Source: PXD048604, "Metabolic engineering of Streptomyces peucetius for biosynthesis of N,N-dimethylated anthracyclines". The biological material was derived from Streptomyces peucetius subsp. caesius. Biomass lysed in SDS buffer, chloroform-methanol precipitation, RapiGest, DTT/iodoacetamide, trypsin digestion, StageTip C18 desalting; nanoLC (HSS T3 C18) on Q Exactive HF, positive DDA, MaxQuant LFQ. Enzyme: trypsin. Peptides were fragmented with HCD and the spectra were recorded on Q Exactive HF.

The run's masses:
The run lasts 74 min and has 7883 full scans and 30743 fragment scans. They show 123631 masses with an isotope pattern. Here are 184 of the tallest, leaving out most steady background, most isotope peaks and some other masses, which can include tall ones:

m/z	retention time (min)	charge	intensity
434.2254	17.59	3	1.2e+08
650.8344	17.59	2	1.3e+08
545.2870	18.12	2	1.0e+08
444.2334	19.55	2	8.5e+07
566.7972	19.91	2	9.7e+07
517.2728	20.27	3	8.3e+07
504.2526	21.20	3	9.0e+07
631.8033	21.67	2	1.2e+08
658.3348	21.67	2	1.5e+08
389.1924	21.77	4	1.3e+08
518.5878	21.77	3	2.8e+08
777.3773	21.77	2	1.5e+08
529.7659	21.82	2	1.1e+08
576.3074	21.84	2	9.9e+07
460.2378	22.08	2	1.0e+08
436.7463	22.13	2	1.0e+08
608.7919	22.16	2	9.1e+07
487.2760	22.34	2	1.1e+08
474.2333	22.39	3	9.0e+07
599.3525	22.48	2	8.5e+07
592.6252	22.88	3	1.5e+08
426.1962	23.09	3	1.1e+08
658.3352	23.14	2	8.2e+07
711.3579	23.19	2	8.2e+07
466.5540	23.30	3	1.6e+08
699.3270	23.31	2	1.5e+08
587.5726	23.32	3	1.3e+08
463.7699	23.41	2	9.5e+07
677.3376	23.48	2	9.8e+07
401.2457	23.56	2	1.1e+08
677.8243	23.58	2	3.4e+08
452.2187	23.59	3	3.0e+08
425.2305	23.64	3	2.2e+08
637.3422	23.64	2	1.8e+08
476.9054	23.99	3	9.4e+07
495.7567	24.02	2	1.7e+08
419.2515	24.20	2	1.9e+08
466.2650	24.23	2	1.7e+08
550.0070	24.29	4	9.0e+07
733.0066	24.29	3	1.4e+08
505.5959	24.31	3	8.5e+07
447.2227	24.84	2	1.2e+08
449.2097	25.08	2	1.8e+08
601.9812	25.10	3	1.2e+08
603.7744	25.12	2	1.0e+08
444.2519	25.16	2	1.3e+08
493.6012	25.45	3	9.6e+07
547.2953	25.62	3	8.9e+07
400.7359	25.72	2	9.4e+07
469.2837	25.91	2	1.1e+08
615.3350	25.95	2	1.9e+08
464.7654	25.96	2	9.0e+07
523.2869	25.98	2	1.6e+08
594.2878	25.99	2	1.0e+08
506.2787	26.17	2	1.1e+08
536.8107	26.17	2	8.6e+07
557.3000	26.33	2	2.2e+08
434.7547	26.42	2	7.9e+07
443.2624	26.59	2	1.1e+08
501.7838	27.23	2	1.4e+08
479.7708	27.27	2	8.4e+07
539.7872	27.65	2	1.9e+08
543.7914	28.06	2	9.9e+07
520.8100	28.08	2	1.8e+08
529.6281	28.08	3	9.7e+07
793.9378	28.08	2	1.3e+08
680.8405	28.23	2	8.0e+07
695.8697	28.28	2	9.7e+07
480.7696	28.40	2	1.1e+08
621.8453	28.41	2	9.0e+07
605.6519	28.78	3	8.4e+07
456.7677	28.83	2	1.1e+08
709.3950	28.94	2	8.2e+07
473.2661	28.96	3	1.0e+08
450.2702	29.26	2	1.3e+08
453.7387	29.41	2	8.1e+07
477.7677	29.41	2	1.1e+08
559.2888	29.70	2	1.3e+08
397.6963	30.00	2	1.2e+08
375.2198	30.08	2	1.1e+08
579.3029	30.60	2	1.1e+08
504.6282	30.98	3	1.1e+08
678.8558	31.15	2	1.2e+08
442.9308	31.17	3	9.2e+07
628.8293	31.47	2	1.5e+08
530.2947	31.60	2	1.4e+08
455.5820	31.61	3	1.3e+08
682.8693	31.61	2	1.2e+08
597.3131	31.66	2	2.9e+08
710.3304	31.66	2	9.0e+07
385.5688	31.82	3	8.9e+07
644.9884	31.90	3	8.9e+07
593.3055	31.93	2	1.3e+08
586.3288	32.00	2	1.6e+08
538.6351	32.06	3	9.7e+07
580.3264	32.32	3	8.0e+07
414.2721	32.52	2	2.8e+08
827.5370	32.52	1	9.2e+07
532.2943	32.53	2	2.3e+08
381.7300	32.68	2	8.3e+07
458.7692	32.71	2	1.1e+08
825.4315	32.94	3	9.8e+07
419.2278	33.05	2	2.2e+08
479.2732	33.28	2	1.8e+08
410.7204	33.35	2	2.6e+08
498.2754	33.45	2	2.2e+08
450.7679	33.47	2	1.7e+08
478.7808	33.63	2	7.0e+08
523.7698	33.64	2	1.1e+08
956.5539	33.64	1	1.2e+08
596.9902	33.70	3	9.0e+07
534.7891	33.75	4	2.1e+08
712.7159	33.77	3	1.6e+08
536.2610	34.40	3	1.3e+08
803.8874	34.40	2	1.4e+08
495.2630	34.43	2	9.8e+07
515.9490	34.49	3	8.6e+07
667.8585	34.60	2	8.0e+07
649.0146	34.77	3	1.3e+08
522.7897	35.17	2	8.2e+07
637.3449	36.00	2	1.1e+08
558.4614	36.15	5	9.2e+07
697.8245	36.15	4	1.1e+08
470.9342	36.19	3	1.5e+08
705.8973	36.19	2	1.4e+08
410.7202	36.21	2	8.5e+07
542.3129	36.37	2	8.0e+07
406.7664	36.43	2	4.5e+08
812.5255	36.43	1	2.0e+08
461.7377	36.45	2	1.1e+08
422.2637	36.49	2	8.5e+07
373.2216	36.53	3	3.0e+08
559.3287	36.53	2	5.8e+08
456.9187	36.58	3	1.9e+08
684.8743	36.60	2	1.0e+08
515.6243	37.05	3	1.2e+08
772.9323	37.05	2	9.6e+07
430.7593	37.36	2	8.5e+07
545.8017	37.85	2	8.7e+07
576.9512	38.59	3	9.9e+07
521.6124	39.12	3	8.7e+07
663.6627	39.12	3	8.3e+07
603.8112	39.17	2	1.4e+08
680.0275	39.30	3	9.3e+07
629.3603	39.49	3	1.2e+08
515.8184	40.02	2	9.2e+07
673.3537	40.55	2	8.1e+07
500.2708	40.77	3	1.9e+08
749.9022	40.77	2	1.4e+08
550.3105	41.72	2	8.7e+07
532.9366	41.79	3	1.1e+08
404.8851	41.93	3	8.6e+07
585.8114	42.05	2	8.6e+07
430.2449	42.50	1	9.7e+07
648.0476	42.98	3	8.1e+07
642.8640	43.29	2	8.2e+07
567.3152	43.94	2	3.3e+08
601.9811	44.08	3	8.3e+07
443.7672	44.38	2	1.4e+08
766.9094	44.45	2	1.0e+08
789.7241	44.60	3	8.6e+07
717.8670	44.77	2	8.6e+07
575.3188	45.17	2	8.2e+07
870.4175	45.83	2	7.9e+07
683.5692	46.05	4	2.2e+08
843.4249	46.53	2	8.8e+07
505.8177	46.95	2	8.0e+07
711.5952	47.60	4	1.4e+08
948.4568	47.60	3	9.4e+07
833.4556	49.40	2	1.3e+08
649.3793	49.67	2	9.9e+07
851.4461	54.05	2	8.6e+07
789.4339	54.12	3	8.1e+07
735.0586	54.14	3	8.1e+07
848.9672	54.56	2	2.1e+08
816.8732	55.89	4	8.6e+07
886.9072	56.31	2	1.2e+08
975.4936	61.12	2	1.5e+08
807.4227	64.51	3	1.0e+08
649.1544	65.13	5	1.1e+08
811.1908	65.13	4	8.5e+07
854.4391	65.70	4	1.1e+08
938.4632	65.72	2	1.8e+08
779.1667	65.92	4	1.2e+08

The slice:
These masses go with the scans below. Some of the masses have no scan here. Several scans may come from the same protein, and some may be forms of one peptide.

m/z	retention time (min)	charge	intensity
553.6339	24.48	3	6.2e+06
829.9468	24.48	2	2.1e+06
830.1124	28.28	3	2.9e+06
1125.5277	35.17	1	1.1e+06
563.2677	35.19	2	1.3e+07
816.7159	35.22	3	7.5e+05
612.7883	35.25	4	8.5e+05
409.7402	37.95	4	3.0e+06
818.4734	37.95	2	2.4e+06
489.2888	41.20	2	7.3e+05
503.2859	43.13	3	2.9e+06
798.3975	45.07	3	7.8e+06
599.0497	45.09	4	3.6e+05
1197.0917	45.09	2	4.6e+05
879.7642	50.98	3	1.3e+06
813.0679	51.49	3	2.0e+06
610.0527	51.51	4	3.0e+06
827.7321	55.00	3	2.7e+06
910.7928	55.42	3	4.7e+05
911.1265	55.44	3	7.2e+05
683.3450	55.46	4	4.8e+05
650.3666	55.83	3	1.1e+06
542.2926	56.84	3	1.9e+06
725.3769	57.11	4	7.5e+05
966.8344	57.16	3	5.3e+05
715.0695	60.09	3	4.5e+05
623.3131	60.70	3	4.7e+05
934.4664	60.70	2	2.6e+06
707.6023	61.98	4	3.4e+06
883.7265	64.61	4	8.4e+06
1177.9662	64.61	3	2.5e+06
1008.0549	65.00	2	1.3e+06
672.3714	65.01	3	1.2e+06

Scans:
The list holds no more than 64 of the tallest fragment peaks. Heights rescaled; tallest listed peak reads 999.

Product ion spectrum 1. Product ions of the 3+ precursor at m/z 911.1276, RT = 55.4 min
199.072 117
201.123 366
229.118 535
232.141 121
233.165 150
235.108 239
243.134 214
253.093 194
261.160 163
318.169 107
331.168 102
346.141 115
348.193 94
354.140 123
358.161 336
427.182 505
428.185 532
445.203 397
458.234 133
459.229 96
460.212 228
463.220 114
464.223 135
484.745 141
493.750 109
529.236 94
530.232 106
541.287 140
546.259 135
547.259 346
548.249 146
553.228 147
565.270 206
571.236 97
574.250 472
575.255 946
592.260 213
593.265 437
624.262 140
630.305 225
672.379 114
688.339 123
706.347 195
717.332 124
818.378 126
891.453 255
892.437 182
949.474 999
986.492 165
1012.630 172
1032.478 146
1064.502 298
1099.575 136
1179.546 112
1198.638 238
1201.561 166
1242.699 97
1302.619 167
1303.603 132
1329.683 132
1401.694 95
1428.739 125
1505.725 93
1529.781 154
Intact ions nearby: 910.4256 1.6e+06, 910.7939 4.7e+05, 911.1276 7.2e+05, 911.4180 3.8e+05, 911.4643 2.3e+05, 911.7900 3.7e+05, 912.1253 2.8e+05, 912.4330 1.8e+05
Hits: {"RSVDELGQTIVMVTHDPVAASYADR isolated at M+1": "90%"}
Peak assignments: 354.140 = THD internal, 358.161 = DEL internal, 458.234 = b4, 484.745 = b9-18^2, 493.750 = b9^2, 541.287 = b10-18^2, 593.265 = y5-18, 891.453 = b16^2, 949.474 = y9, 986.492 = b9, 1064.502 = y10, 1099.575 = b10, 1198.638 = b11, 1201.561 = y11, 1302.619 = y12, 1329.683 = b12, 1401.694 = y13, 1428.739 = b13, 1529.781 = b14

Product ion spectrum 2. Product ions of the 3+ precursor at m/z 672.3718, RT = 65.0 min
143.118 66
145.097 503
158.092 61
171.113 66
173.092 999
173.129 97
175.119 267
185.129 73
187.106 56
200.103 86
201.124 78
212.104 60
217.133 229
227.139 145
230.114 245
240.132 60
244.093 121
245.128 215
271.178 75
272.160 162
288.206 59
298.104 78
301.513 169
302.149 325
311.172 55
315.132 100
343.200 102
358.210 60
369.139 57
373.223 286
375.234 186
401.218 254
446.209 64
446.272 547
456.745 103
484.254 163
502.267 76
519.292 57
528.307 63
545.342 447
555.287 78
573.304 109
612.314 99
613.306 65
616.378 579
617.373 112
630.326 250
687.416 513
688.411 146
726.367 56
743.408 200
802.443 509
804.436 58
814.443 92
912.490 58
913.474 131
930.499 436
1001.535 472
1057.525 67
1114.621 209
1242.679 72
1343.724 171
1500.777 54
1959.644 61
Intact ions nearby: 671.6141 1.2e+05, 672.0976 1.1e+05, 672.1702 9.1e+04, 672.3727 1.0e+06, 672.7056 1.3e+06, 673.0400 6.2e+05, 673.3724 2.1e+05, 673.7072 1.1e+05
Hits: {"TAVPFGVTQLAQDAAVASLR": "99%"}
Peak assignments: 143.118 = AV-28 internal, 145.097 = a2, 158.092 = y1-17, 171.113 = AV internal, 173.092 = b2, 173.129 = VT-28 internal, 175.119 = y1, 185.129 = LA internal, 200.103 = AQ internal, 201.124 = VT internal, 212.104 = TQ-18 internal, 217.133 = PF-28 internal, 230.114 = TQ internal, 244.093 = QD internal, 245.128 = PF internal, 271.178 = y2-17, 272.160 = b3, 288.206 = y2, 302.149 = PFG internal, 315.132 = AQD internal, 343.200 = TQL internal, 358.210 = y3-17, 375.234 = y3, 401.218 = VPFG internal, 446.272 = y4, 456.745 = y9-18^2, 502.267 = PFGVT internal, 545.342 = y5, 555.287 = b6-18, 573.304 = b6, 616.378 = y6, 630.326 = PFGVTQ internal, 687.416 = y7, 802.443 = y8, 912.490 = y9-18, 913.474 = y9-17, 930.499 = y9, 1001.535 = y10, 1114.621 = y11, 1242.679 = y12, 1343.724 = y13

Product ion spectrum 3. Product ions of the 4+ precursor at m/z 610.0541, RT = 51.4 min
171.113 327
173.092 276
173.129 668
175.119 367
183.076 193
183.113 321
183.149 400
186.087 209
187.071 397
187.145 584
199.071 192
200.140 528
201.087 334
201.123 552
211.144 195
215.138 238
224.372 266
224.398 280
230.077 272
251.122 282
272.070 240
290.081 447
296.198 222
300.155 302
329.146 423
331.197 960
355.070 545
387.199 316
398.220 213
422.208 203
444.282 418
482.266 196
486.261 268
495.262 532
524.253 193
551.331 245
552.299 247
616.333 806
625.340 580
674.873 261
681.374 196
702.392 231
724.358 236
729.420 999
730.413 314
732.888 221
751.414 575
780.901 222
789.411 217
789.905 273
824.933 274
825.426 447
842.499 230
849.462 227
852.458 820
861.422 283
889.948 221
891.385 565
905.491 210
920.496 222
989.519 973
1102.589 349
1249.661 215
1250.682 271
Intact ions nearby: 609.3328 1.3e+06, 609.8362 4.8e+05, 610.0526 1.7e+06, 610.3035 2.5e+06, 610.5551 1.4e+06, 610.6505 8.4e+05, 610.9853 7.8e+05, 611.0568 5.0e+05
Hits: {"VTIGEC(+57.02)EANDVFLHTAETFRK": "99%"}
Peak assignments: 173.129 = a2, 183.113 = b2-18, 201.123 = b2, 296.198 = b3-18, 300.155 = IGE internal, 329.146 = NDV internal, 398.220 = FLH internal, 482.266 = b5-18, 486.261 = y8-18^2, 495.262 = y8^2, 551.331 = y4, 616.333 = y10-18^2, 625.340 = y10^2, 674.873 = y11^2, 751.414 = y6, 780.901 = y13-17^2, 789.411 = y13^2, 789.905 = y13^2 13C, 824.933 = y14^2, 852.458 = y7, 989.519 = y8, 1249.661 = y10
Probable co-eluting peptide: GAGEGKEDFPILGDLPSK, 3+, precursor 610.65. Ions: 186.087 = b3, 331.197 = y3, 444.282 = y4, 729.420 = y7, 842.499 = y8, 891.385 = b9

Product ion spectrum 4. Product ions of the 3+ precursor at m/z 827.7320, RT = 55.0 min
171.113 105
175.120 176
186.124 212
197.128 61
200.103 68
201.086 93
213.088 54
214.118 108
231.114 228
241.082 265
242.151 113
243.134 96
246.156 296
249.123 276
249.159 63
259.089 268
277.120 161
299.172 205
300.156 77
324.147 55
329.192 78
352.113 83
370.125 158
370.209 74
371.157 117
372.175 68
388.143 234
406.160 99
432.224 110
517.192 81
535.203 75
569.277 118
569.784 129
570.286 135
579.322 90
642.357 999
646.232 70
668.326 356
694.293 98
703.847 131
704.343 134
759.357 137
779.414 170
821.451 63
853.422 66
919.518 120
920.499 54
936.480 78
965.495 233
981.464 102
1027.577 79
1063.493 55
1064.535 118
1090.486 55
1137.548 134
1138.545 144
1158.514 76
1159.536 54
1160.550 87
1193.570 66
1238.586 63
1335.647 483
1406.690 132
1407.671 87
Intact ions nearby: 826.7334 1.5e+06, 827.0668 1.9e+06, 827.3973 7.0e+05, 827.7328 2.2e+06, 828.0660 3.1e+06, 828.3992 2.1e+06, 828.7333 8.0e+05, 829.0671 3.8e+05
Hits: not identified

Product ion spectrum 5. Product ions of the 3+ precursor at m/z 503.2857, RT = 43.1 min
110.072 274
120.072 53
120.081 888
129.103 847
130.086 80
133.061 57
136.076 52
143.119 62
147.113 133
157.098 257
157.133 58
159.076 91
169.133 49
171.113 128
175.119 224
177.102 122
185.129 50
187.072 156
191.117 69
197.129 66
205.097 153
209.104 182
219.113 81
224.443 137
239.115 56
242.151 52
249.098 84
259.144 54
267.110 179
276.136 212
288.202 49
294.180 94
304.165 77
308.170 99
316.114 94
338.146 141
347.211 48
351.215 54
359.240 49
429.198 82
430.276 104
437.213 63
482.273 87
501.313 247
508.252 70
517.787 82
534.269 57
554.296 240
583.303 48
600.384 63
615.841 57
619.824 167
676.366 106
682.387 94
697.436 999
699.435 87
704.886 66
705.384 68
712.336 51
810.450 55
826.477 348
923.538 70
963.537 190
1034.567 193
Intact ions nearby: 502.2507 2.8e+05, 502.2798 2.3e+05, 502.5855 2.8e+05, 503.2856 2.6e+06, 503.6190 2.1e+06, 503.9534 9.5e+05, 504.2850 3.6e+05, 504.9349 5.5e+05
Hits: {"VGFAVAHEPVAAALR": "99%"}
Peak assignments: 110.072 = immonium H, 120.081 = immonium F, 129.103 = a2, 143.119 = AV-28 internal, 157.098 = b2, 157.133 = AL-28 internal, 169.133 = PV-28 internal, 171.113 = AV internal, 175.119 = y1, 177.102 = GF-28 internal, 185.129 = AL internal, 191.117 = FA-28 internal, 197.129 = PV internal, 205.097 = GF internal, 209.104 = AH internal, 219.113 = FA internal, 239.115 = HE-28 internal, 242.151 = AVA internal, 249.098 = HE-18 internal, 267.110 = HE internal, 276.136 = GFA internal, 288.202 = y2, 304.165 = b3, 308.170 = VAH internal, 338.146 = AHE internal, 359.240 = y3, 430.276 = y4, 437.213 = VAHE internal, 482.273 = y9^2, 501.313 = y5, 517.787 = y10^2, 600.384 = y6, 697.436 = y7, 704.886 = y14^2, 705.384 = y14^2 13C, 826.477 = y8, 963.537 = y9, 1034.567 = y10

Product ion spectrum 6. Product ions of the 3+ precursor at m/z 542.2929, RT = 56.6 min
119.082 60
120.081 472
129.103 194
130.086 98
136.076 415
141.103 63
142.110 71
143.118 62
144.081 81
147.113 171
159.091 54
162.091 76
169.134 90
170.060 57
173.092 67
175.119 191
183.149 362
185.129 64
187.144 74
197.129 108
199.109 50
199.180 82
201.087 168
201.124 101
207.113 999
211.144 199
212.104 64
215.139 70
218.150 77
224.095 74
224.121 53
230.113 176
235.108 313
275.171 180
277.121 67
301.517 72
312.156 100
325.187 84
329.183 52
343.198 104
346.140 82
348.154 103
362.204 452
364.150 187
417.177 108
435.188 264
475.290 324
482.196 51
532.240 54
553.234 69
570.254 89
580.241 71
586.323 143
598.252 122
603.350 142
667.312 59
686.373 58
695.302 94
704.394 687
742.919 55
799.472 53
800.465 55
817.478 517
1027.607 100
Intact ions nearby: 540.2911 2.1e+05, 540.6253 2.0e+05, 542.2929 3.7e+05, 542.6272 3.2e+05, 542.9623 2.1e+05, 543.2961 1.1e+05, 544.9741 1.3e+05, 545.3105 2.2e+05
Hits: {"SFEAYPIITQISGAK": "99%"}
Peak assignments: 120.081 = immonium F, 129.103 = y1-18, 130.086 = y1-17, 136.076 = immonium Y, 147.113 = y1, 173.092 = y4-17^2, 183.149 = PI-28 internal, 187.144 = IT-28 internal, 197.129 = IT-18 internal, 201.087 = EA internal, 201.124 = y2-17, 207.113 = a2, 211.144 = PI internal, 212.104 = TQ-18 internal, 215.139 = IT internal, 218.150 = y2, 230.113 = TQ internal, 235.108 = b2, 275.171 = y3, 277.121 = FE internal, 325.187 = ITQ-18 internal, 329.183 = QIS internal, 343.198 = ITQ internal, 346.140 = b3-18, 348.154 = FEA internal, 362.204 = y4, 364.150 = b3, 417.177 = b4-18, 435.188 = b4, 475.290 = y5, 570.254 = a5, 580.241 = b5-18, 586.323 = y6-17, 598.252 = b5, 603.350 = y6, 667.312 = a6, 695.302 = b6, 704.394 = y7, 799.472 = y8-18, 817.478 = y8, 1027.607 = y10

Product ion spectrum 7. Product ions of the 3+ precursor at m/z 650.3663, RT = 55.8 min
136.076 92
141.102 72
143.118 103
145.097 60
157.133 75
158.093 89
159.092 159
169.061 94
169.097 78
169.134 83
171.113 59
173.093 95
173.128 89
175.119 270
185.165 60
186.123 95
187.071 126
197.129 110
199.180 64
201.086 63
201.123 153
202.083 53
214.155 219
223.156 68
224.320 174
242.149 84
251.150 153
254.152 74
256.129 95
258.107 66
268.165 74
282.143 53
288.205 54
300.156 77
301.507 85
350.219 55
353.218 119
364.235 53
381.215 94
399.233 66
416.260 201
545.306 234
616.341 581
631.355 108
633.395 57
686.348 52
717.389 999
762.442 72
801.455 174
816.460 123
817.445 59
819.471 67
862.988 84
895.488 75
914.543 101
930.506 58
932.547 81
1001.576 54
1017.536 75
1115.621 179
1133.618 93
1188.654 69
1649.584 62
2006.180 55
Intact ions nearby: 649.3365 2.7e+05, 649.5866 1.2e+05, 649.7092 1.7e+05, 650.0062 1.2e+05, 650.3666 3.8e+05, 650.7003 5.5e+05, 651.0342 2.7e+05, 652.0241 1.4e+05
Hits: {"EGLVLHLGLSNVTAEQLR": "99%"}
Peak assignments: 143.118 = GL-28 internal, 145.097 = TA-28 internal, 158.093 = y1-17, 169.061 = b2-18, 171.113 = GL internal, 173.093 = TA internal, 173.128 = LS-28 internal, 175.119 = y1, 187.071 = b2, 201.086 = AE internal, 201.123 = LS internal, 202.083 = SN internal, 214.155 = QL-28 internal, 223.156 = LH-28 internal, 242.149 = QL internal, 251.150 = LH internal, 258.107 = EQ internal, 282.143 = b3-18, 288.205 = y2, 300.156 = b3, 350.219 = VLH internal, 364.235 = LHL internal, 381.215 = b4-18, 399.233 = y3-17, 416.260 = y3, 545.306 = y4, 616.341 = y5, 631.355 = b6-18, 717.389 = y6, 762.442 = b7, 801.455 = b8-18, 816.460 = y7, 819.471 = b8, 914.543 = b9-18, 930.506 = y8, 932.547 = b9, 1001.576 = b10-18, 1017.536 = y9, 1115.621 = b11-18, 1133.618 = b11

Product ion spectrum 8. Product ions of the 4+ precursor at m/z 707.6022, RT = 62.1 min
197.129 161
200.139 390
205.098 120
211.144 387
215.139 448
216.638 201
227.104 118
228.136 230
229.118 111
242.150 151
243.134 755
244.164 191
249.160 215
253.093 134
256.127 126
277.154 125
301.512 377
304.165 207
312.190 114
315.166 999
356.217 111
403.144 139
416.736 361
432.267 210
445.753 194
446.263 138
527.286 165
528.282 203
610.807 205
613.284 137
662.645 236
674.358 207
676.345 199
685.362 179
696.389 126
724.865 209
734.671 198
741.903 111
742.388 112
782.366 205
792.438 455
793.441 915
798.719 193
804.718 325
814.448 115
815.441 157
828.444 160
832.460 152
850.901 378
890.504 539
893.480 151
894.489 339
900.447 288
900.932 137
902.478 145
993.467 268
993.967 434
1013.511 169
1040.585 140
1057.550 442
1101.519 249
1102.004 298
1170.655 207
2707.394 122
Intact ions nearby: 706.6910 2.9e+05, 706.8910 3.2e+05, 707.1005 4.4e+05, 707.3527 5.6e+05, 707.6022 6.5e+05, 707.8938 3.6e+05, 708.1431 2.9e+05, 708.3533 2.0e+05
Hits: {"SVQVPLTDGEVHDLDAMADAITDRTR isolated at M+2": "90%"}
Peak assignments: 216.638 = y3^2, 312.190 = PLT internal, 315.166 = b3, 403.144 = TDGE internal, 416.736 = y7^2, 432.267 = y3, 610.807 = y11^2, 613.284 = PLTDGE internal, 662.645 = y18^3, 724.865 = y13^2, 734.671 = y20^3, 782.366 = y14^2, 804.718 = y22^3, 814.448 = y7-18, 815.441 = y7-17, 832.460 = y7, 850.901 = y15^2, 900.447 = y16^2, 993.467 = y18^2, 993.967 = y18^2 13C, 1101.519 = y20^2

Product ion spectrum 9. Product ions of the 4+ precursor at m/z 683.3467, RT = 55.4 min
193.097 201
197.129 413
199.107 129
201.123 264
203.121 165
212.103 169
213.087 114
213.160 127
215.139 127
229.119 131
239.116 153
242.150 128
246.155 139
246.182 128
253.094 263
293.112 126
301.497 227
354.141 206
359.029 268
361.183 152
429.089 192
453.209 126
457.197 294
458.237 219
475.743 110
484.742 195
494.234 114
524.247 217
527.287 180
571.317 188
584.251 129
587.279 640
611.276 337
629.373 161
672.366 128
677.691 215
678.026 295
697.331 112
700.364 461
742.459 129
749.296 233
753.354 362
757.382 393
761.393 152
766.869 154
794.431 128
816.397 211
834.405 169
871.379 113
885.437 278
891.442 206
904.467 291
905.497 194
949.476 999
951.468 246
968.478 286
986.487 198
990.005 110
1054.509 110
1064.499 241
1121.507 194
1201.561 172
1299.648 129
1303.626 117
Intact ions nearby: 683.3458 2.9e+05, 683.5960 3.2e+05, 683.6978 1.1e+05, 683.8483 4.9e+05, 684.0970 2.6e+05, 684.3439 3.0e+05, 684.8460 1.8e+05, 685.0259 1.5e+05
Hits: {"RSVDELGQTIVMVTHDPVAASYADR": "99%"}
Peak assignments: 197.129 = PV internal, 201.123 = VT internal, 213.087 = DP internal, 213.160 = IV internal, 215.139 = TI internal, 239.116 = TH internal, 242.150 = VAA internal, 253.094 = HD internal, 354.141 = THD internal, 361.183 = y3, 453.209 = VTHD internal, 458.237 = b4, 484.742 = b9-18^2, 524.247 = y4, 587.279 = b5, 611.276 = y5, 672.366 = a6, 700.364 = b6, 753.354 = y7, 757.382 = b7, 766.869 = y14^2, 816.397 = y15^2, 834.405 = y8-18, 885.437 = b8, 891.442 = b16^2, 949.476 = y9, 968.478 = b9-18, 986.487 = b9, 1064.499 = y10, 1201.561 = y11

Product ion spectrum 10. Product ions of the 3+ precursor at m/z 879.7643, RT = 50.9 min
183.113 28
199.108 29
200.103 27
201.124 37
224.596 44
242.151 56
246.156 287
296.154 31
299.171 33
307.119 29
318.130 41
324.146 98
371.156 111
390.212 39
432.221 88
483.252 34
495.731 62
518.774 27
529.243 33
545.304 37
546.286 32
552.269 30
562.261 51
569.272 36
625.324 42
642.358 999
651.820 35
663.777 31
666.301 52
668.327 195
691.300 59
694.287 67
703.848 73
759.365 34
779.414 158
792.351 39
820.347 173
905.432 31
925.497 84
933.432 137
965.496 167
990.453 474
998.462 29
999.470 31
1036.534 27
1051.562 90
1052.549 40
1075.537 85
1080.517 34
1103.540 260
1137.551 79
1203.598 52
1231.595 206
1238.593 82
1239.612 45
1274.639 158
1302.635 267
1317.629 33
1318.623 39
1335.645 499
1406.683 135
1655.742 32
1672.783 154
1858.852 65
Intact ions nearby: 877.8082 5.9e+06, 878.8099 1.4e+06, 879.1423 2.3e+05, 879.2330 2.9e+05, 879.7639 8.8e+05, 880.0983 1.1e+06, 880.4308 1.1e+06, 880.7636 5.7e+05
Hits: no peptide assigned

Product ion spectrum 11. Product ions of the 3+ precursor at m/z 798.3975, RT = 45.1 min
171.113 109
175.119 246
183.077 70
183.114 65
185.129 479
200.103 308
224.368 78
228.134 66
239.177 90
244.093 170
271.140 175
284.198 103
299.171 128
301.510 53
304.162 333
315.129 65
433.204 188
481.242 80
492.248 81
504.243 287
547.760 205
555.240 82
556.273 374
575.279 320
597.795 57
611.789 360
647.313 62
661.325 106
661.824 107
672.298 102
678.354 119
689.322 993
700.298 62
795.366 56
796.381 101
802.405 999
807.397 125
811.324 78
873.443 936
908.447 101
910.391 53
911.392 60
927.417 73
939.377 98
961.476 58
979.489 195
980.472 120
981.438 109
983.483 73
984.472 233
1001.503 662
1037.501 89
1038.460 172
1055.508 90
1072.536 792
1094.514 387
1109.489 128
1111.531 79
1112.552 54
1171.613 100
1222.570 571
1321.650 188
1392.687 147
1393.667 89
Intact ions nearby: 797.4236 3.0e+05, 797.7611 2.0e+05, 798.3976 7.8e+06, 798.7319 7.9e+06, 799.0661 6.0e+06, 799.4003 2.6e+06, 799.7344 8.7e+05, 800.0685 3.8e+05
Hits: {"IAVEQHETADQVAQAINAAEER": "99%"}
Peak assignments: 171.113 = AV internal, 175.119 = y1, 185.129 = b2, 200.103 = AQ internal, 228.134 = QV internal, 244.093 = DQ internal, 271.140 = AQA internal, 284.198 = b3, 299.171 = QVA internal, 304.162 = y2, 315.129 = ADQ internal, 433.204 = y3, 481.242 = b9-18^2, 492.248 = y9-18^2, 504.243 = y4, 547.760 = b10^2, 575.279 = y5, 611.789 = b11^2, 661.325 = b12^2, 661.824 = b12^2 13C, 672.298 = y6-17, 678.354 = b6, 689.322 = y6, 802.405 = y7, 807.397 = b7, 873.443 = y8, 908.447 = b8, 961.476 = b9-18, 979.489 = b9, 983.483 = y9-18, 984.472 = y9-17, 1001.503 = y9, 1072.536 = y10, 1094.514 = b10, 1171.613 = y11, 1222.570 = b11, 1321.650 = b12, 1392.687 = b13

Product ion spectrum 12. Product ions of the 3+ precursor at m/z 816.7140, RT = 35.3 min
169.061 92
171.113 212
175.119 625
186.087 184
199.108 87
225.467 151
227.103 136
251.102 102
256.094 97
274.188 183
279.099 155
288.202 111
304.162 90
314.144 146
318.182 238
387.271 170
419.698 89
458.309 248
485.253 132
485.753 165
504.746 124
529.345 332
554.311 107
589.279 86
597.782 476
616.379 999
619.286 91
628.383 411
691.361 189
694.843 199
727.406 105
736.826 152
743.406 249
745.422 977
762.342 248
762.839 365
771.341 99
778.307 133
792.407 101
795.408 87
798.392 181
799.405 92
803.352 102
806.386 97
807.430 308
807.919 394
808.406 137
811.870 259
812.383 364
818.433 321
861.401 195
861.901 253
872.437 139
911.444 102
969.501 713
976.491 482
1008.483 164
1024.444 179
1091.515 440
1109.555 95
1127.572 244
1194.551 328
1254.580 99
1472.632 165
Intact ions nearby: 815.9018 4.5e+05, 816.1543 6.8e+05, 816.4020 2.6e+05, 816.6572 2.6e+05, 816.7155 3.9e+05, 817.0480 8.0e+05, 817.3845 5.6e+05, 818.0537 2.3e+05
Hits: {"AVFVHHTTDADYDC(+57.02)AESAAIVR": "99%"}
Peak assignments: 171.113 = b2, 175.119 = y1, 251.102 = DY-28 internal, 274.188 = y2, 279.099 = DY internal, 318.182 = b3, 387.271 = y3, 458.309 = y4, 504.746 = b9^2, 529.345 = y5, 554.311 = b5, 597.782 = b11^2, 616.379 = y6, 619.286 = y11-17^2, 691.361 = b6, 727.406 = y7-18, 736.826 = b13^2, 745.422 = y7, 792.407 = b7, 976.491 = y9, 1008.483 = b9, 1091.515 = y10, 1194.551 = b11, 1254.580 = y11, 1472.632 = b13

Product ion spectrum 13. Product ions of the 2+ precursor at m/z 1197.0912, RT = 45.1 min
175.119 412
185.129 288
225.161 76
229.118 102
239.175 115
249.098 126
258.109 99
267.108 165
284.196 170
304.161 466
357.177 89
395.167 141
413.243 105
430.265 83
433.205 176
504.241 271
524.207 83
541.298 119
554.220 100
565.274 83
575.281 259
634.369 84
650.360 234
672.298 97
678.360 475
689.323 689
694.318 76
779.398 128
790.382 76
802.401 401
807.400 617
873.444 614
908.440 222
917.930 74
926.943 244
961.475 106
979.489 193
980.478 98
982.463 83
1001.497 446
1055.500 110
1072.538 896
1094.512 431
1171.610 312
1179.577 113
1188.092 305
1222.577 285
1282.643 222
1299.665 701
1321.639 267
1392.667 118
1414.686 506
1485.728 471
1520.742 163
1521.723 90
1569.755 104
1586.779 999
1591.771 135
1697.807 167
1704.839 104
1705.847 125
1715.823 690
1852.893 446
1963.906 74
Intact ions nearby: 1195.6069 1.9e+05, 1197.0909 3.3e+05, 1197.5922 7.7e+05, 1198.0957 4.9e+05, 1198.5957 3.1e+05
The same neutral mass as scan 11, in a different charge state and at about the same time. Recurring here: scan 11's y4, y5, y6, y7, y8, y9, y10 and y11.
Hits: {"IAVEQHETADQVAQAINAAEER": "99%"}
Peak assignments: 175.119 = y1, 185.129 = b2, 229.118 = VE internal, 249.098 = HE-18 internal, 258.109 = EQ internal, 267.108 = HE internal, 284.196 = b3, 304.161 = y2, 357.177 = VEQ internal, 395.167 = EQH internal, 413.243 = b4, 433.205 = y3, 504.241 = y4, 524.207 = EQHE internal, 541.298 = b5, 575.281 = y5, 650.360 = a6, 672.298 = y6-17, 678.360 = b6, 689.323 = y6, 790.382 = b7-17, 802.401 = y7, 807.400 = b7, 873.444 = y8, 908.440 = b8, 917.930 = y17-18^2, 926.943 = y17^2, 961.475 = b9-18, 979.489 = b9, 982.463 = y18-17^2, 1001.497 = y9, 1055.500 = y19^2, 1072.538 = y10, 1094.512 = b10, 1171.610 = y11, 1188.092 = precursor-18^2, 1222.577 = b11, 1282.643 = y12-17, 1299.665 = y12, 1321.639 = b12, 1392.667 = b13, 1414.686 = y13, 1485.728 = y14, 1520.742 = b14, 1569.755 = y15-17, 1586.779 = y15, 1591.771 = b15, 1697.807 = y16-18, 1704.839 = b16, 1705.847 = b16 13C, 1715.823 = y16, 1852.893 = y17, 1963.906 = y18-17

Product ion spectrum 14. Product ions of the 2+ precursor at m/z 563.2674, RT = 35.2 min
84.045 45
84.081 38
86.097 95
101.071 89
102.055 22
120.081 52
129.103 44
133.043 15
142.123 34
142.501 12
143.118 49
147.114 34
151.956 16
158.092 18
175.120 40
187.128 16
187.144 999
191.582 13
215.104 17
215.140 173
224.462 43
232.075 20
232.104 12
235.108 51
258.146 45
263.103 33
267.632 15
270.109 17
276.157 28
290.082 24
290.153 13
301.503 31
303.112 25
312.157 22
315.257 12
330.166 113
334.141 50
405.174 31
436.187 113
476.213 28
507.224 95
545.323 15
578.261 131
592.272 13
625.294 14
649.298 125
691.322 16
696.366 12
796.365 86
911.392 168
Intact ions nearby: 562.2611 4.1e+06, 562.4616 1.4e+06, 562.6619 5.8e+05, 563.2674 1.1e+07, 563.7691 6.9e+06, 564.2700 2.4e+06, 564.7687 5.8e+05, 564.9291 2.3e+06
Hits: {"TLDFAAAC(+57.02)EK": "99%"}
Peak assignments: 84.045 = immonium E-18, 84.081 = immonium K-17, 86.097 = immonium L/I, 102.055 = immonium E, 120.081 = immonium F, 129.103 = y1-18, 133.043 = immonium C(cam), 147.114 = y1, 187.144 = a2, 215.140 = b2, 232.075 = AC(+57.02) internal, 235.108 = DF-28 internal, 258.146 = y2-18, 263.103 = DF internal, 276.157 = y2, 290.082 = C(+57.02)E internal, 290.153 = FAA internal, 303.112 = AAC(+57.02) internal, 312.157 = b3-18, 330.166 = b3, 334.141 = DFA internal, 436.187 = y3, 507.224 = y4, 578.261 = y5, 649.298 = y6, 796.365 = y7, 911.392 = y8

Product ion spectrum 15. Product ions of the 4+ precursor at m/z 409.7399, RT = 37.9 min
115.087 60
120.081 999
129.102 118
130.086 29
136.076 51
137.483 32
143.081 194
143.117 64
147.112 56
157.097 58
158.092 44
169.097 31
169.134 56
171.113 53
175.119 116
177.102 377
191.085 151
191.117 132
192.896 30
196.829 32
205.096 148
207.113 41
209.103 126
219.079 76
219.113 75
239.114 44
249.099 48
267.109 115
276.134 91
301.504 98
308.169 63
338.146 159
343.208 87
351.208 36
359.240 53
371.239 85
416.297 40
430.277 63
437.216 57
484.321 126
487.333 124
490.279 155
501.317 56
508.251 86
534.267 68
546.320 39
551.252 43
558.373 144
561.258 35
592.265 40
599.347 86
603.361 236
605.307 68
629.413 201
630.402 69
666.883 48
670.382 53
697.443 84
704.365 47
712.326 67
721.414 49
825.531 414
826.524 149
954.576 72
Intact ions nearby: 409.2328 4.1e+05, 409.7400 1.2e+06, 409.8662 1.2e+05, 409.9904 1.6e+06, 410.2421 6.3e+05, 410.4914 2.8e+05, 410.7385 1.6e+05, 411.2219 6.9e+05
Compared with scan 5, this peptide measures about 128.10 Da heavier. Shared peaks include scan 5's b2. Moved by the same mass: that scan's y2 to 416.297 (y3 here), y3 to 487.333 (y4 here), y4 to 558.373 (y5 here), y5 to 629.413 (y6 here), y7 to 825.531 (y8 here).
Hits: {"VGFAVAHEPVAAALRK": "99%"}
Peak assignments: 120.081 = immonium F, 129.102 = a2, 130.086 = y1-17, 147.112 = y1, 157.097 = b2, 276.134 = GFA internal, 308.169 = VAH internal, 338.146 = AHE internal, 416.297 = y3, 437.216 = VAHE internal, 487.333 = y4, 546.320 = y10^2, 558.373 = y5, 629.413 = y6, 666.883 = y13^2, 825.531 = y8, 954.576 = y9

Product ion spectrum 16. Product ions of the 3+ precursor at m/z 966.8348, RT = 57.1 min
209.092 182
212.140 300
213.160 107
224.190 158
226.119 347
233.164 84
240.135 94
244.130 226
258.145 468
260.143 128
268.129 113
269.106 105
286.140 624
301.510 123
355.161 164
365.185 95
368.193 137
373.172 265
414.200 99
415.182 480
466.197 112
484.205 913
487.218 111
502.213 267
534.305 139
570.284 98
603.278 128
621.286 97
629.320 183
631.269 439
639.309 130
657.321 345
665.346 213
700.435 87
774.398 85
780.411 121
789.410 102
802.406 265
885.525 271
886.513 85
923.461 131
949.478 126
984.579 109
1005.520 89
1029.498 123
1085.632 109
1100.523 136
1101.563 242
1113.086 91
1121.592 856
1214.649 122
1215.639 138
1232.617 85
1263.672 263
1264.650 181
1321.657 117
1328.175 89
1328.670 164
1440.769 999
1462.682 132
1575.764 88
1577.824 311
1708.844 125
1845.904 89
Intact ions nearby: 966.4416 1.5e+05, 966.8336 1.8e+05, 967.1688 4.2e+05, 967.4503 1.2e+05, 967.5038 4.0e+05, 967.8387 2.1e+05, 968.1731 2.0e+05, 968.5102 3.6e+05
Hits: {"DKEGGGIPSLVHMHPEETVGQAIEVLR": "90%"}
Peak assignments: 213.160 = LV internal, 226.119 = b2-18, 240.135 = KE-18 internal, 244.130 = b2, 258.145 = KE internal, 269.106 = HM internal, 355.161 = b3-18, 373.172 = b3, 487.218 = b5, 534.305 = y10-18^2, 629.320 = a7, 639.309 = b7-18, 657.321 = b7, 665.346 = PSLVHM internal, 700.435 = y6, 780.411 = y14-18^2, 789.410 = y14^2, 885.525 = y8, 923.461 = y16^2, 984.579 = y9, 1085.632 = y10, 1113.086 = y20-17^2, 1121.592 = y20^2, 1263.672 = y24^2, 1321.657 = b13, 1328.175 = y25^2, 1328.670 = y25^2 13C, 1440.769 = y13, 1577.824 = y14, 1708.844 = y15, 1845.904 = y16

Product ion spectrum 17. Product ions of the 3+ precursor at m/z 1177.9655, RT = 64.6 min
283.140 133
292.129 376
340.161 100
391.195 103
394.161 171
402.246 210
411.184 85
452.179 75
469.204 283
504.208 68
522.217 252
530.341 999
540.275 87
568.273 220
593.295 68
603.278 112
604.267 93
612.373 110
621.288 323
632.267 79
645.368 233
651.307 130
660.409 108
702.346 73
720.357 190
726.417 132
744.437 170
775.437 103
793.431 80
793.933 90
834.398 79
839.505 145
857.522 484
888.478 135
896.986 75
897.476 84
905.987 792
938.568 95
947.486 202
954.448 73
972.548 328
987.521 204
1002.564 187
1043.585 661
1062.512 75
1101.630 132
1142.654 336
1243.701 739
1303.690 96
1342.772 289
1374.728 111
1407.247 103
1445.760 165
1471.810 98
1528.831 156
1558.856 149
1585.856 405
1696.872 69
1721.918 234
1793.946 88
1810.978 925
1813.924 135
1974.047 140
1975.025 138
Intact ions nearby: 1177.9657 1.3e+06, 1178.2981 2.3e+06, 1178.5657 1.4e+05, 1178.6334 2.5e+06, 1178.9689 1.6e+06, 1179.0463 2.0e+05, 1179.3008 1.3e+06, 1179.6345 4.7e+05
Hits: {"TEYQVVNLDKLAALYPQGGEVTVADLVGK(+58.01)GAVR": "70%"}
Peak assignments: 283.140 = PQG internal, 292.129 = YQ internal, 340.161 = PQGG internal, 394.161 = b3, 402.246 = y4, 469.204 = PQGGE internal, 504.208 = b4-18, 522.217 = b4, 568.273 = PQGGEV internal, 593.295 = a5, 603.278 = b5-18, 604.267 = b5-17, 621.288 = b5, 645.368 = y6, 702.346 = b6-18, 720.357 = b6, 744.437 = y7, 793.431 = y16^2, 793.933 = y16^2 13C, 834.398 = b7, 857.522 = y8, 896.986 = y18-18^2, 897.476 = y18-17^2, 905.987 = y18^2, 947.486 = b8, 972.548 = y9, 987.521 = y19^2, 1043.585 = y10, 1062.512 = b9, 1142.654 = y11, 1243.701 = y12, 1303.690 = b11, 1342.772 = y13, 1374.728 = b12, 1445.760 = b13, 1471.810 = y14, 1528.831 = y15, 1558.856 = b14, 1585.856 = y16, 1721.918 = b15, 1793.946 = y18-17, 1810.978 = y18, 1974.047 = y19

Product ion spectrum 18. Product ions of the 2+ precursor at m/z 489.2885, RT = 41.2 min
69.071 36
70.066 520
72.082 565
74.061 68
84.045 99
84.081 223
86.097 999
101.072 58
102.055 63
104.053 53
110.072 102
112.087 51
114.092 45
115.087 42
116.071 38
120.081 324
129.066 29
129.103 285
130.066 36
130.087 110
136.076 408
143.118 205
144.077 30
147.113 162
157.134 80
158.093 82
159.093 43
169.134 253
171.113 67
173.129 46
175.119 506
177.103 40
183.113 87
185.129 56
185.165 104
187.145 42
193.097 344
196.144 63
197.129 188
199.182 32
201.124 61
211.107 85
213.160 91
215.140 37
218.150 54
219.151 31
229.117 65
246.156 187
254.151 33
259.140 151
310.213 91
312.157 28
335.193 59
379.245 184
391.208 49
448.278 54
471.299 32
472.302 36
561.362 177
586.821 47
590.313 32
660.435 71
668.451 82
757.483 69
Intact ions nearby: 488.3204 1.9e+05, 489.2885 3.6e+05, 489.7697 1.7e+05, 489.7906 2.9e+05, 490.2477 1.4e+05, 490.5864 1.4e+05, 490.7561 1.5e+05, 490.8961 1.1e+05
Hits: {"GYPVLLSTK": "99%"}
Peak assignments: 70.066 = immonium P, 72.082 = immonium V, 74.061 = immonium T, 84.081 = immonium K-17, 86.097 = immonium L/I, 129.103 = y1-18, 130.087 = y1-17, 136.076 = immonium Y, 147.113 = y1, 169.134 = PV-28 internal, 173.129 = LS-28 internal, 183.113 = LS-18 internal, 185.165 = VL-28 internal, 193.097 = a2, 197.129 = PV internal, 201.124 = LS internal, 213.160 = VL internal, 310.213 = PVL internal, 335.193 = y3, 379.245 = y7^2, 448.278 = y4, 561.362 = y5, 660.435 = y6, 757.483 = y7

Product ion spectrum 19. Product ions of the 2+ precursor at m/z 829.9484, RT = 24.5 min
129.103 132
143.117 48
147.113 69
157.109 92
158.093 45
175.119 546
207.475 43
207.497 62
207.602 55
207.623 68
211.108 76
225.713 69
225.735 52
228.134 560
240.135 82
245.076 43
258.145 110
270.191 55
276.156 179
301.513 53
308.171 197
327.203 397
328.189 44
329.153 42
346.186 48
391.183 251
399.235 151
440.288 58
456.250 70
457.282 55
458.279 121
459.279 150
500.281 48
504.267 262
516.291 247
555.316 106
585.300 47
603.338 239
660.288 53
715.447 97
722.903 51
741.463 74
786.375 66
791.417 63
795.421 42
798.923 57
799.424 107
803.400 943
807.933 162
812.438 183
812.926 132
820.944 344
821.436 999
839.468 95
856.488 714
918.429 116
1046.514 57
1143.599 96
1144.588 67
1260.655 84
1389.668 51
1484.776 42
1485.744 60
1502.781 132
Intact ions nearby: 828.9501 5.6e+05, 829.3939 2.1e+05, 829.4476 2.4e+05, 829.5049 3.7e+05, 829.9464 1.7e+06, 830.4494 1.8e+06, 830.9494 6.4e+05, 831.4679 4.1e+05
Hits: {"RIETLKDGTEAVGNR": "99%"}
Peak assignments: 157.109 = y1-18, 158.093 = y1-17, 175.119 = y1, 228.134 = AVG internal, 270.191 = b2, 329.153 = y3-17, 346.186 = y3, 399.235 = b3, 500.281 = b4, 516.291 = y5, 741.463 = b6, 786.375 = y8-17, 803.400 = y8, 820.944 = precursor-18^2, 821.436 = precursor-17^2, 839.468 = b7-17, 856.488 = b7, 918.429 = y9, 1046.514 = y10, 1143.599 = b10, 1260.655 = y12, 1484.776 = b14, 1485.744 = y14-17, 1502.781 = y14

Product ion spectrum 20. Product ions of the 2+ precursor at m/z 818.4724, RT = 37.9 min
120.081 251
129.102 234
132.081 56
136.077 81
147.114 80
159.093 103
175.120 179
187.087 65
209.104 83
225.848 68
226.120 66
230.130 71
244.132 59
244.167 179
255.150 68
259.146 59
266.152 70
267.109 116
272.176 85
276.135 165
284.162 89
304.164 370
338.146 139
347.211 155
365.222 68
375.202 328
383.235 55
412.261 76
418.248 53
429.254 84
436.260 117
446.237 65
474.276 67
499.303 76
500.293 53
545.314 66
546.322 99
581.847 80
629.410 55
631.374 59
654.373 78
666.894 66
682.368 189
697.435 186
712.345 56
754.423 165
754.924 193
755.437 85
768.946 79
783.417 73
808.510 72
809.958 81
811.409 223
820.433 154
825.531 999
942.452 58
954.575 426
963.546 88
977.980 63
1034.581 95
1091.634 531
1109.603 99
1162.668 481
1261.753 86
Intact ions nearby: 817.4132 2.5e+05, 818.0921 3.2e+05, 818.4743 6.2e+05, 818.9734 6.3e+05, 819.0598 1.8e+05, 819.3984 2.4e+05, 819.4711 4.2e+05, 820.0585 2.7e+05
The same neutral mass as scan 15, at another charge and at about the same time. Recurring here: that scan's y1, y6, y8, y9, y10^2 and y13^2.
Hits: {"VGFAVAHEPVAAALRK": "99%"}
Peak assignments: 120.081 = immonium F, 129.102 = a2, 147.114 = y1, 209.104 = AH internal, 267.109 = HE internal, 276.135 = GFA internal, 304.164 = b3, 338.146 = AHE internal, 347.211 = a4, 375.202 = b4, 474.276 = b5, 545.314 = b6, 546.322 = y10^2, 581.847 = y11^2, 629.410 = y6, 631.374 = y12^2, 654.373 = a7, 666.894 = y13^2, 682.368 = b7, 768.946 = y15^2, 783.417 = a8, 808.510 = y8-17, 809.958 = precursor-17^2, 811.409 = b8, 825.531 = y8, 954.575 = y9, 1091.634 = y10, 1162.668 = y11, 1261.753 = y12

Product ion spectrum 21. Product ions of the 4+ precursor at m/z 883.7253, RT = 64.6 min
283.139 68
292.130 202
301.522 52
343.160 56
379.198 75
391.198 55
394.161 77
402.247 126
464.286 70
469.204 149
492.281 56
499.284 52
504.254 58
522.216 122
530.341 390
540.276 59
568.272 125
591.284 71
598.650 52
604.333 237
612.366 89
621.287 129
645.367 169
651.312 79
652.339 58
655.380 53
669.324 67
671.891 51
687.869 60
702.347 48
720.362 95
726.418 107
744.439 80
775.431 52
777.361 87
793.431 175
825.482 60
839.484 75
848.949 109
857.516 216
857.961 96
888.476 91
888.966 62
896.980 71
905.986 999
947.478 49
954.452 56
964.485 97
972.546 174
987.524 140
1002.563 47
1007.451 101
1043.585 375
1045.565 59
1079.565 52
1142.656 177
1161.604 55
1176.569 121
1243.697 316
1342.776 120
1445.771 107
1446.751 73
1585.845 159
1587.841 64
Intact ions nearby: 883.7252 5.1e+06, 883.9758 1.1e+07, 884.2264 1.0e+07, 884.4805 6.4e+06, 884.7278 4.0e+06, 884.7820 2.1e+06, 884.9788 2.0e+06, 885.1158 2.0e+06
Hits: {"TEYQVVNLDKLAALYPQGGEVTVADLVGK(+58.01)GAVR": "70%"}
Peak assignments: 283.139 = PQG internal, 292.130 = YQ internal, 343.160 = NLD internal, 391.198 = YQV internal, 394.161 = b3, 402.247 = y4, 469.204 = PQGGE internal, 522.216 = b4, 568.272 = PQGGEV internal, 604.333 = y18^3, 621.287 = b5, 645.367 = y6, 652.339 = b11^2, 671.891 = y13^2, 687.869 = b12^2, 702.347 = b6-18, 720.362 = b6, 744.439 = y7, 793.431 = y16^2, 848.949 = y17-17^2, 857.516 = y8, 896.980 = y18-18^2, 905.986 = y18^2, 947.478 = b8, 972.546 = y9, 987.524 = y19^2, 1043.585 = y10, 1079.565 = y21^2, 1142.656 = y11, 1243.697 = y12, 1342.776 = y13, 1445.771 = b13, 1585.845 = y16

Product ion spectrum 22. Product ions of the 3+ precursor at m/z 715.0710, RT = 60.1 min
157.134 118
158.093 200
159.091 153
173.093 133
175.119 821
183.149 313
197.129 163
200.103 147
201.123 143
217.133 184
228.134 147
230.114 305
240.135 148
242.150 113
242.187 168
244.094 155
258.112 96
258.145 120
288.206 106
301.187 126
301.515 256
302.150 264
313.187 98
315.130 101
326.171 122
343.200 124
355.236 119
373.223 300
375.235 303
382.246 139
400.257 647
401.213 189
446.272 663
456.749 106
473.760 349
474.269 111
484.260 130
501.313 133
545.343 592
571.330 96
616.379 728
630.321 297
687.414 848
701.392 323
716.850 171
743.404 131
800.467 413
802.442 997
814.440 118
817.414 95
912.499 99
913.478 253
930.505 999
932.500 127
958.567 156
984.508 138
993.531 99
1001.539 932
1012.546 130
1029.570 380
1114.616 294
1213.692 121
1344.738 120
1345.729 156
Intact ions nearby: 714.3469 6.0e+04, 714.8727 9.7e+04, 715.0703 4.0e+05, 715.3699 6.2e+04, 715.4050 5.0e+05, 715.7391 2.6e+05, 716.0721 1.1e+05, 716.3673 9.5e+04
Compared with scan 2, this peptide measures about 128.10 Da heavier. The peaks in common include that scan's y4, y5, y6, y7, y8, y9, y10 and y11. Moved by the same mass: that scan's b2 to 301.187 (b3 here), b3 to 400.257 (b4 here), b6 to 701.392 (b7 here).
Hits: {"KTAVPFGVTQLAQDAAVASLR": "99%"}
Peak assignments: 158.093 = y1-17, 173.093 = TA internal, 175.119 = y1, 197.129 = VP internal, 200.103 = AQ internal, 201.123 = VT internal, 230.114 = TQ internal, 240.135 = GVT-18 internal, 242.150 = QL internal, 244.094 = QD internal, 258.145 = GVT internal, 288.206 = y2, 301.187 = b3, 302.150 = PFG internal, 313.187 = QLA internal, 315.130 = AQD internal, 343.200 = TQL internal, 375.235 = y3, 382.246 = b4-18, 400.257 = b4, 446.272 = y4, 456.749 = y9-18^2, 545.343 = y5, 616.379 = y6, 630.321 = PFGVTQ internal, 687.414 = y7, 701.392 = b7, 800.467 = b8, 802.442 = y8, 912.499 = y9-18, 913.478 = y9-17, 930.505 = y9, 984.508 = y10-17, 1001.539 = y10, 1012.546 = b10-17, 1029.570 = b10, 1114.616 = y11, 1213.692 = b12

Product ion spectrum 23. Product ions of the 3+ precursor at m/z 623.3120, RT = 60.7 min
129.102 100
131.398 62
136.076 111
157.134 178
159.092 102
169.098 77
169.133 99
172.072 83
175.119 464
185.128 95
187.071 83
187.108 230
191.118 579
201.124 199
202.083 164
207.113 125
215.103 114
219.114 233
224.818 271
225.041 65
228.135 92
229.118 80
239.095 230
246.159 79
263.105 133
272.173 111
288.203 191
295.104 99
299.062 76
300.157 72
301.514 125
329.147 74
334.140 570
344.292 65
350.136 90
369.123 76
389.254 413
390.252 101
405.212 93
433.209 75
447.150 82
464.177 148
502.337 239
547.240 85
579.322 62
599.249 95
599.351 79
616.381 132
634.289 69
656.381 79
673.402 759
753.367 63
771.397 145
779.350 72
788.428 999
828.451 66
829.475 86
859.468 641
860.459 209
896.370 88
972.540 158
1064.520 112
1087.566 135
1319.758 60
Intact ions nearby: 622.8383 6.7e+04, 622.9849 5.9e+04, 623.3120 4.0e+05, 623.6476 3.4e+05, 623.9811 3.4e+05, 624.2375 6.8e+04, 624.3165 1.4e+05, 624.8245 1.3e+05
Hits: {"AFDVNSFDLADGNLTIR": "99%"}
Peak assignments: 157.134 = LA-28 internal, 172.072 = GN internal, 175.119 = y1, 185.128 = LA internal, 187.071 = AD internal, 187.108 = DV-28 internal, 191.118 = a2, 201.124 = DL-28 internal, 202.083 = NS internal, 215.103 = DV internal, 219.114 = b2, 228.135 = NL internal, 229.118 = DL internal, 263.105 = FD internal, 288.203 = y2, 300.157 = DLA internal, 329.147 = DVN internal, 334.140 = b3, 350.136 = SFD internal, 389.254 = y3, 405.212 = a4, 433.209 = b4, 464.177 = NSFD internal, 502.337 = y4, 599.351 = y5-17, 616.381 = y5, 634.289 = b6, 656.381 = y6-17, 673.402 = y6, 771.397 = y7-17, 788.428 = y7, 859.468 = y8, 896.370 = b8, 972.540 = y9, 1087.566 = y10

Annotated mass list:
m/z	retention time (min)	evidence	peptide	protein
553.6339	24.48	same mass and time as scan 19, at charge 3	RIETLKDGTEAVGNR	-
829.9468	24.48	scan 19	RIETLKDGTEAVGNR	-
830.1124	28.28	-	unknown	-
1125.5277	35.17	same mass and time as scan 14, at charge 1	TLDFAAAC(+57.02)EK	hisC
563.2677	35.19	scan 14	TLDFAAAC(+57.02)EK	hisC
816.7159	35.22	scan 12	AVFVHHTTDADYDC(+57.02)AESAAIVR	-
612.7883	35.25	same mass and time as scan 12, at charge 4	AVFVHHTTDADYDC(+57.02)AESAAIVR	-
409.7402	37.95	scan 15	VGFAVAHEPVAAALRK	hisC
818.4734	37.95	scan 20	VGFAVAHEPVAAALRK	hisC
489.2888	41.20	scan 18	GYPVLLSTK	-
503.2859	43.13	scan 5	VGFAVAHEPVAAALR	hisC
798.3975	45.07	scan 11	IAVEQHETADQVAQAINAAEER	-
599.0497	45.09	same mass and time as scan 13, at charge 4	IAVEQHETADQVAQAINAAEER	-
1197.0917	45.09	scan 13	IAVEQHETADQVAQAINAAEER	-
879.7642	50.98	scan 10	unknown	-
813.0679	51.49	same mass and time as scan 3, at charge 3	VTIGEC(+57.02)EANDVFLHTAETFRK	hisC
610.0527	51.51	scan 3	VTIGEC(+57.02)EANDVFLHTAETFRK	hisC
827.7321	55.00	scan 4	unknown	-
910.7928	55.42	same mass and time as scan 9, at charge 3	RSVDELGQTIVMVTHDPVAASYADR	-
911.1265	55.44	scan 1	RSVDELGQTIVMVTHDPVAASYADR isolated at M+1	-
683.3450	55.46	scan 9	RSVDELGQTIVMVTHDPVAASYADR	-
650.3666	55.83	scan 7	EGLVLHLGLSNVTAEQLR	-
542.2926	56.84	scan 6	SFEAYPIITQISGAK	hisC
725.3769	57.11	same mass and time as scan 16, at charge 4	DKEGGGIPSLVHMHPEETVGQAIEVLR	-
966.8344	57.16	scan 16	DKEGGGIPSLVHMHPEETVGQAIEVLR	-
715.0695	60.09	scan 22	KTAVPFGVTQLAQDAAVASLR	hisC
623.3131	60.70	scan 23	AFDVNSFDLADGNLTIR	-
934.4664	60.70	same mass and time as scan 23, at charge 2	AFDVNSFDLADGNLTIR	-
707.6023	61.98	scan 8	SVQVPLTDGEVHDLDAMADAITDRTR isolated at M+2	hisC
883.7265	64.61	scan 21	TEYQVVNLDKLAALYPQGGEVTVADLVGK(+58.01)GAVR (uncertain)	-
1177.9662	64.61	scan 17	TEYQVVNLDKLAALYPQGGEVTVADLVGK(+58.01)GAVR (uncertain)	-
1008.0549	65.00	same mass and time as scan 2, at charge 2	TAVPFGVTQLAQDAAVASLR	hisC
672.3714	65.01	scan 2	TAVPFGVTQLAQDAAVASLR	hisC

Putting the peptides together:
- Scans 2, 3, 5, 6, 8, 14, 15, 20 and 22: 8 peptides of Aromatic amino acid aminotransferase (hisC, A0ABY6I8B5). These scans cover residues 114-154, 232-267, 313-322 and 337-357 of its 359 residues.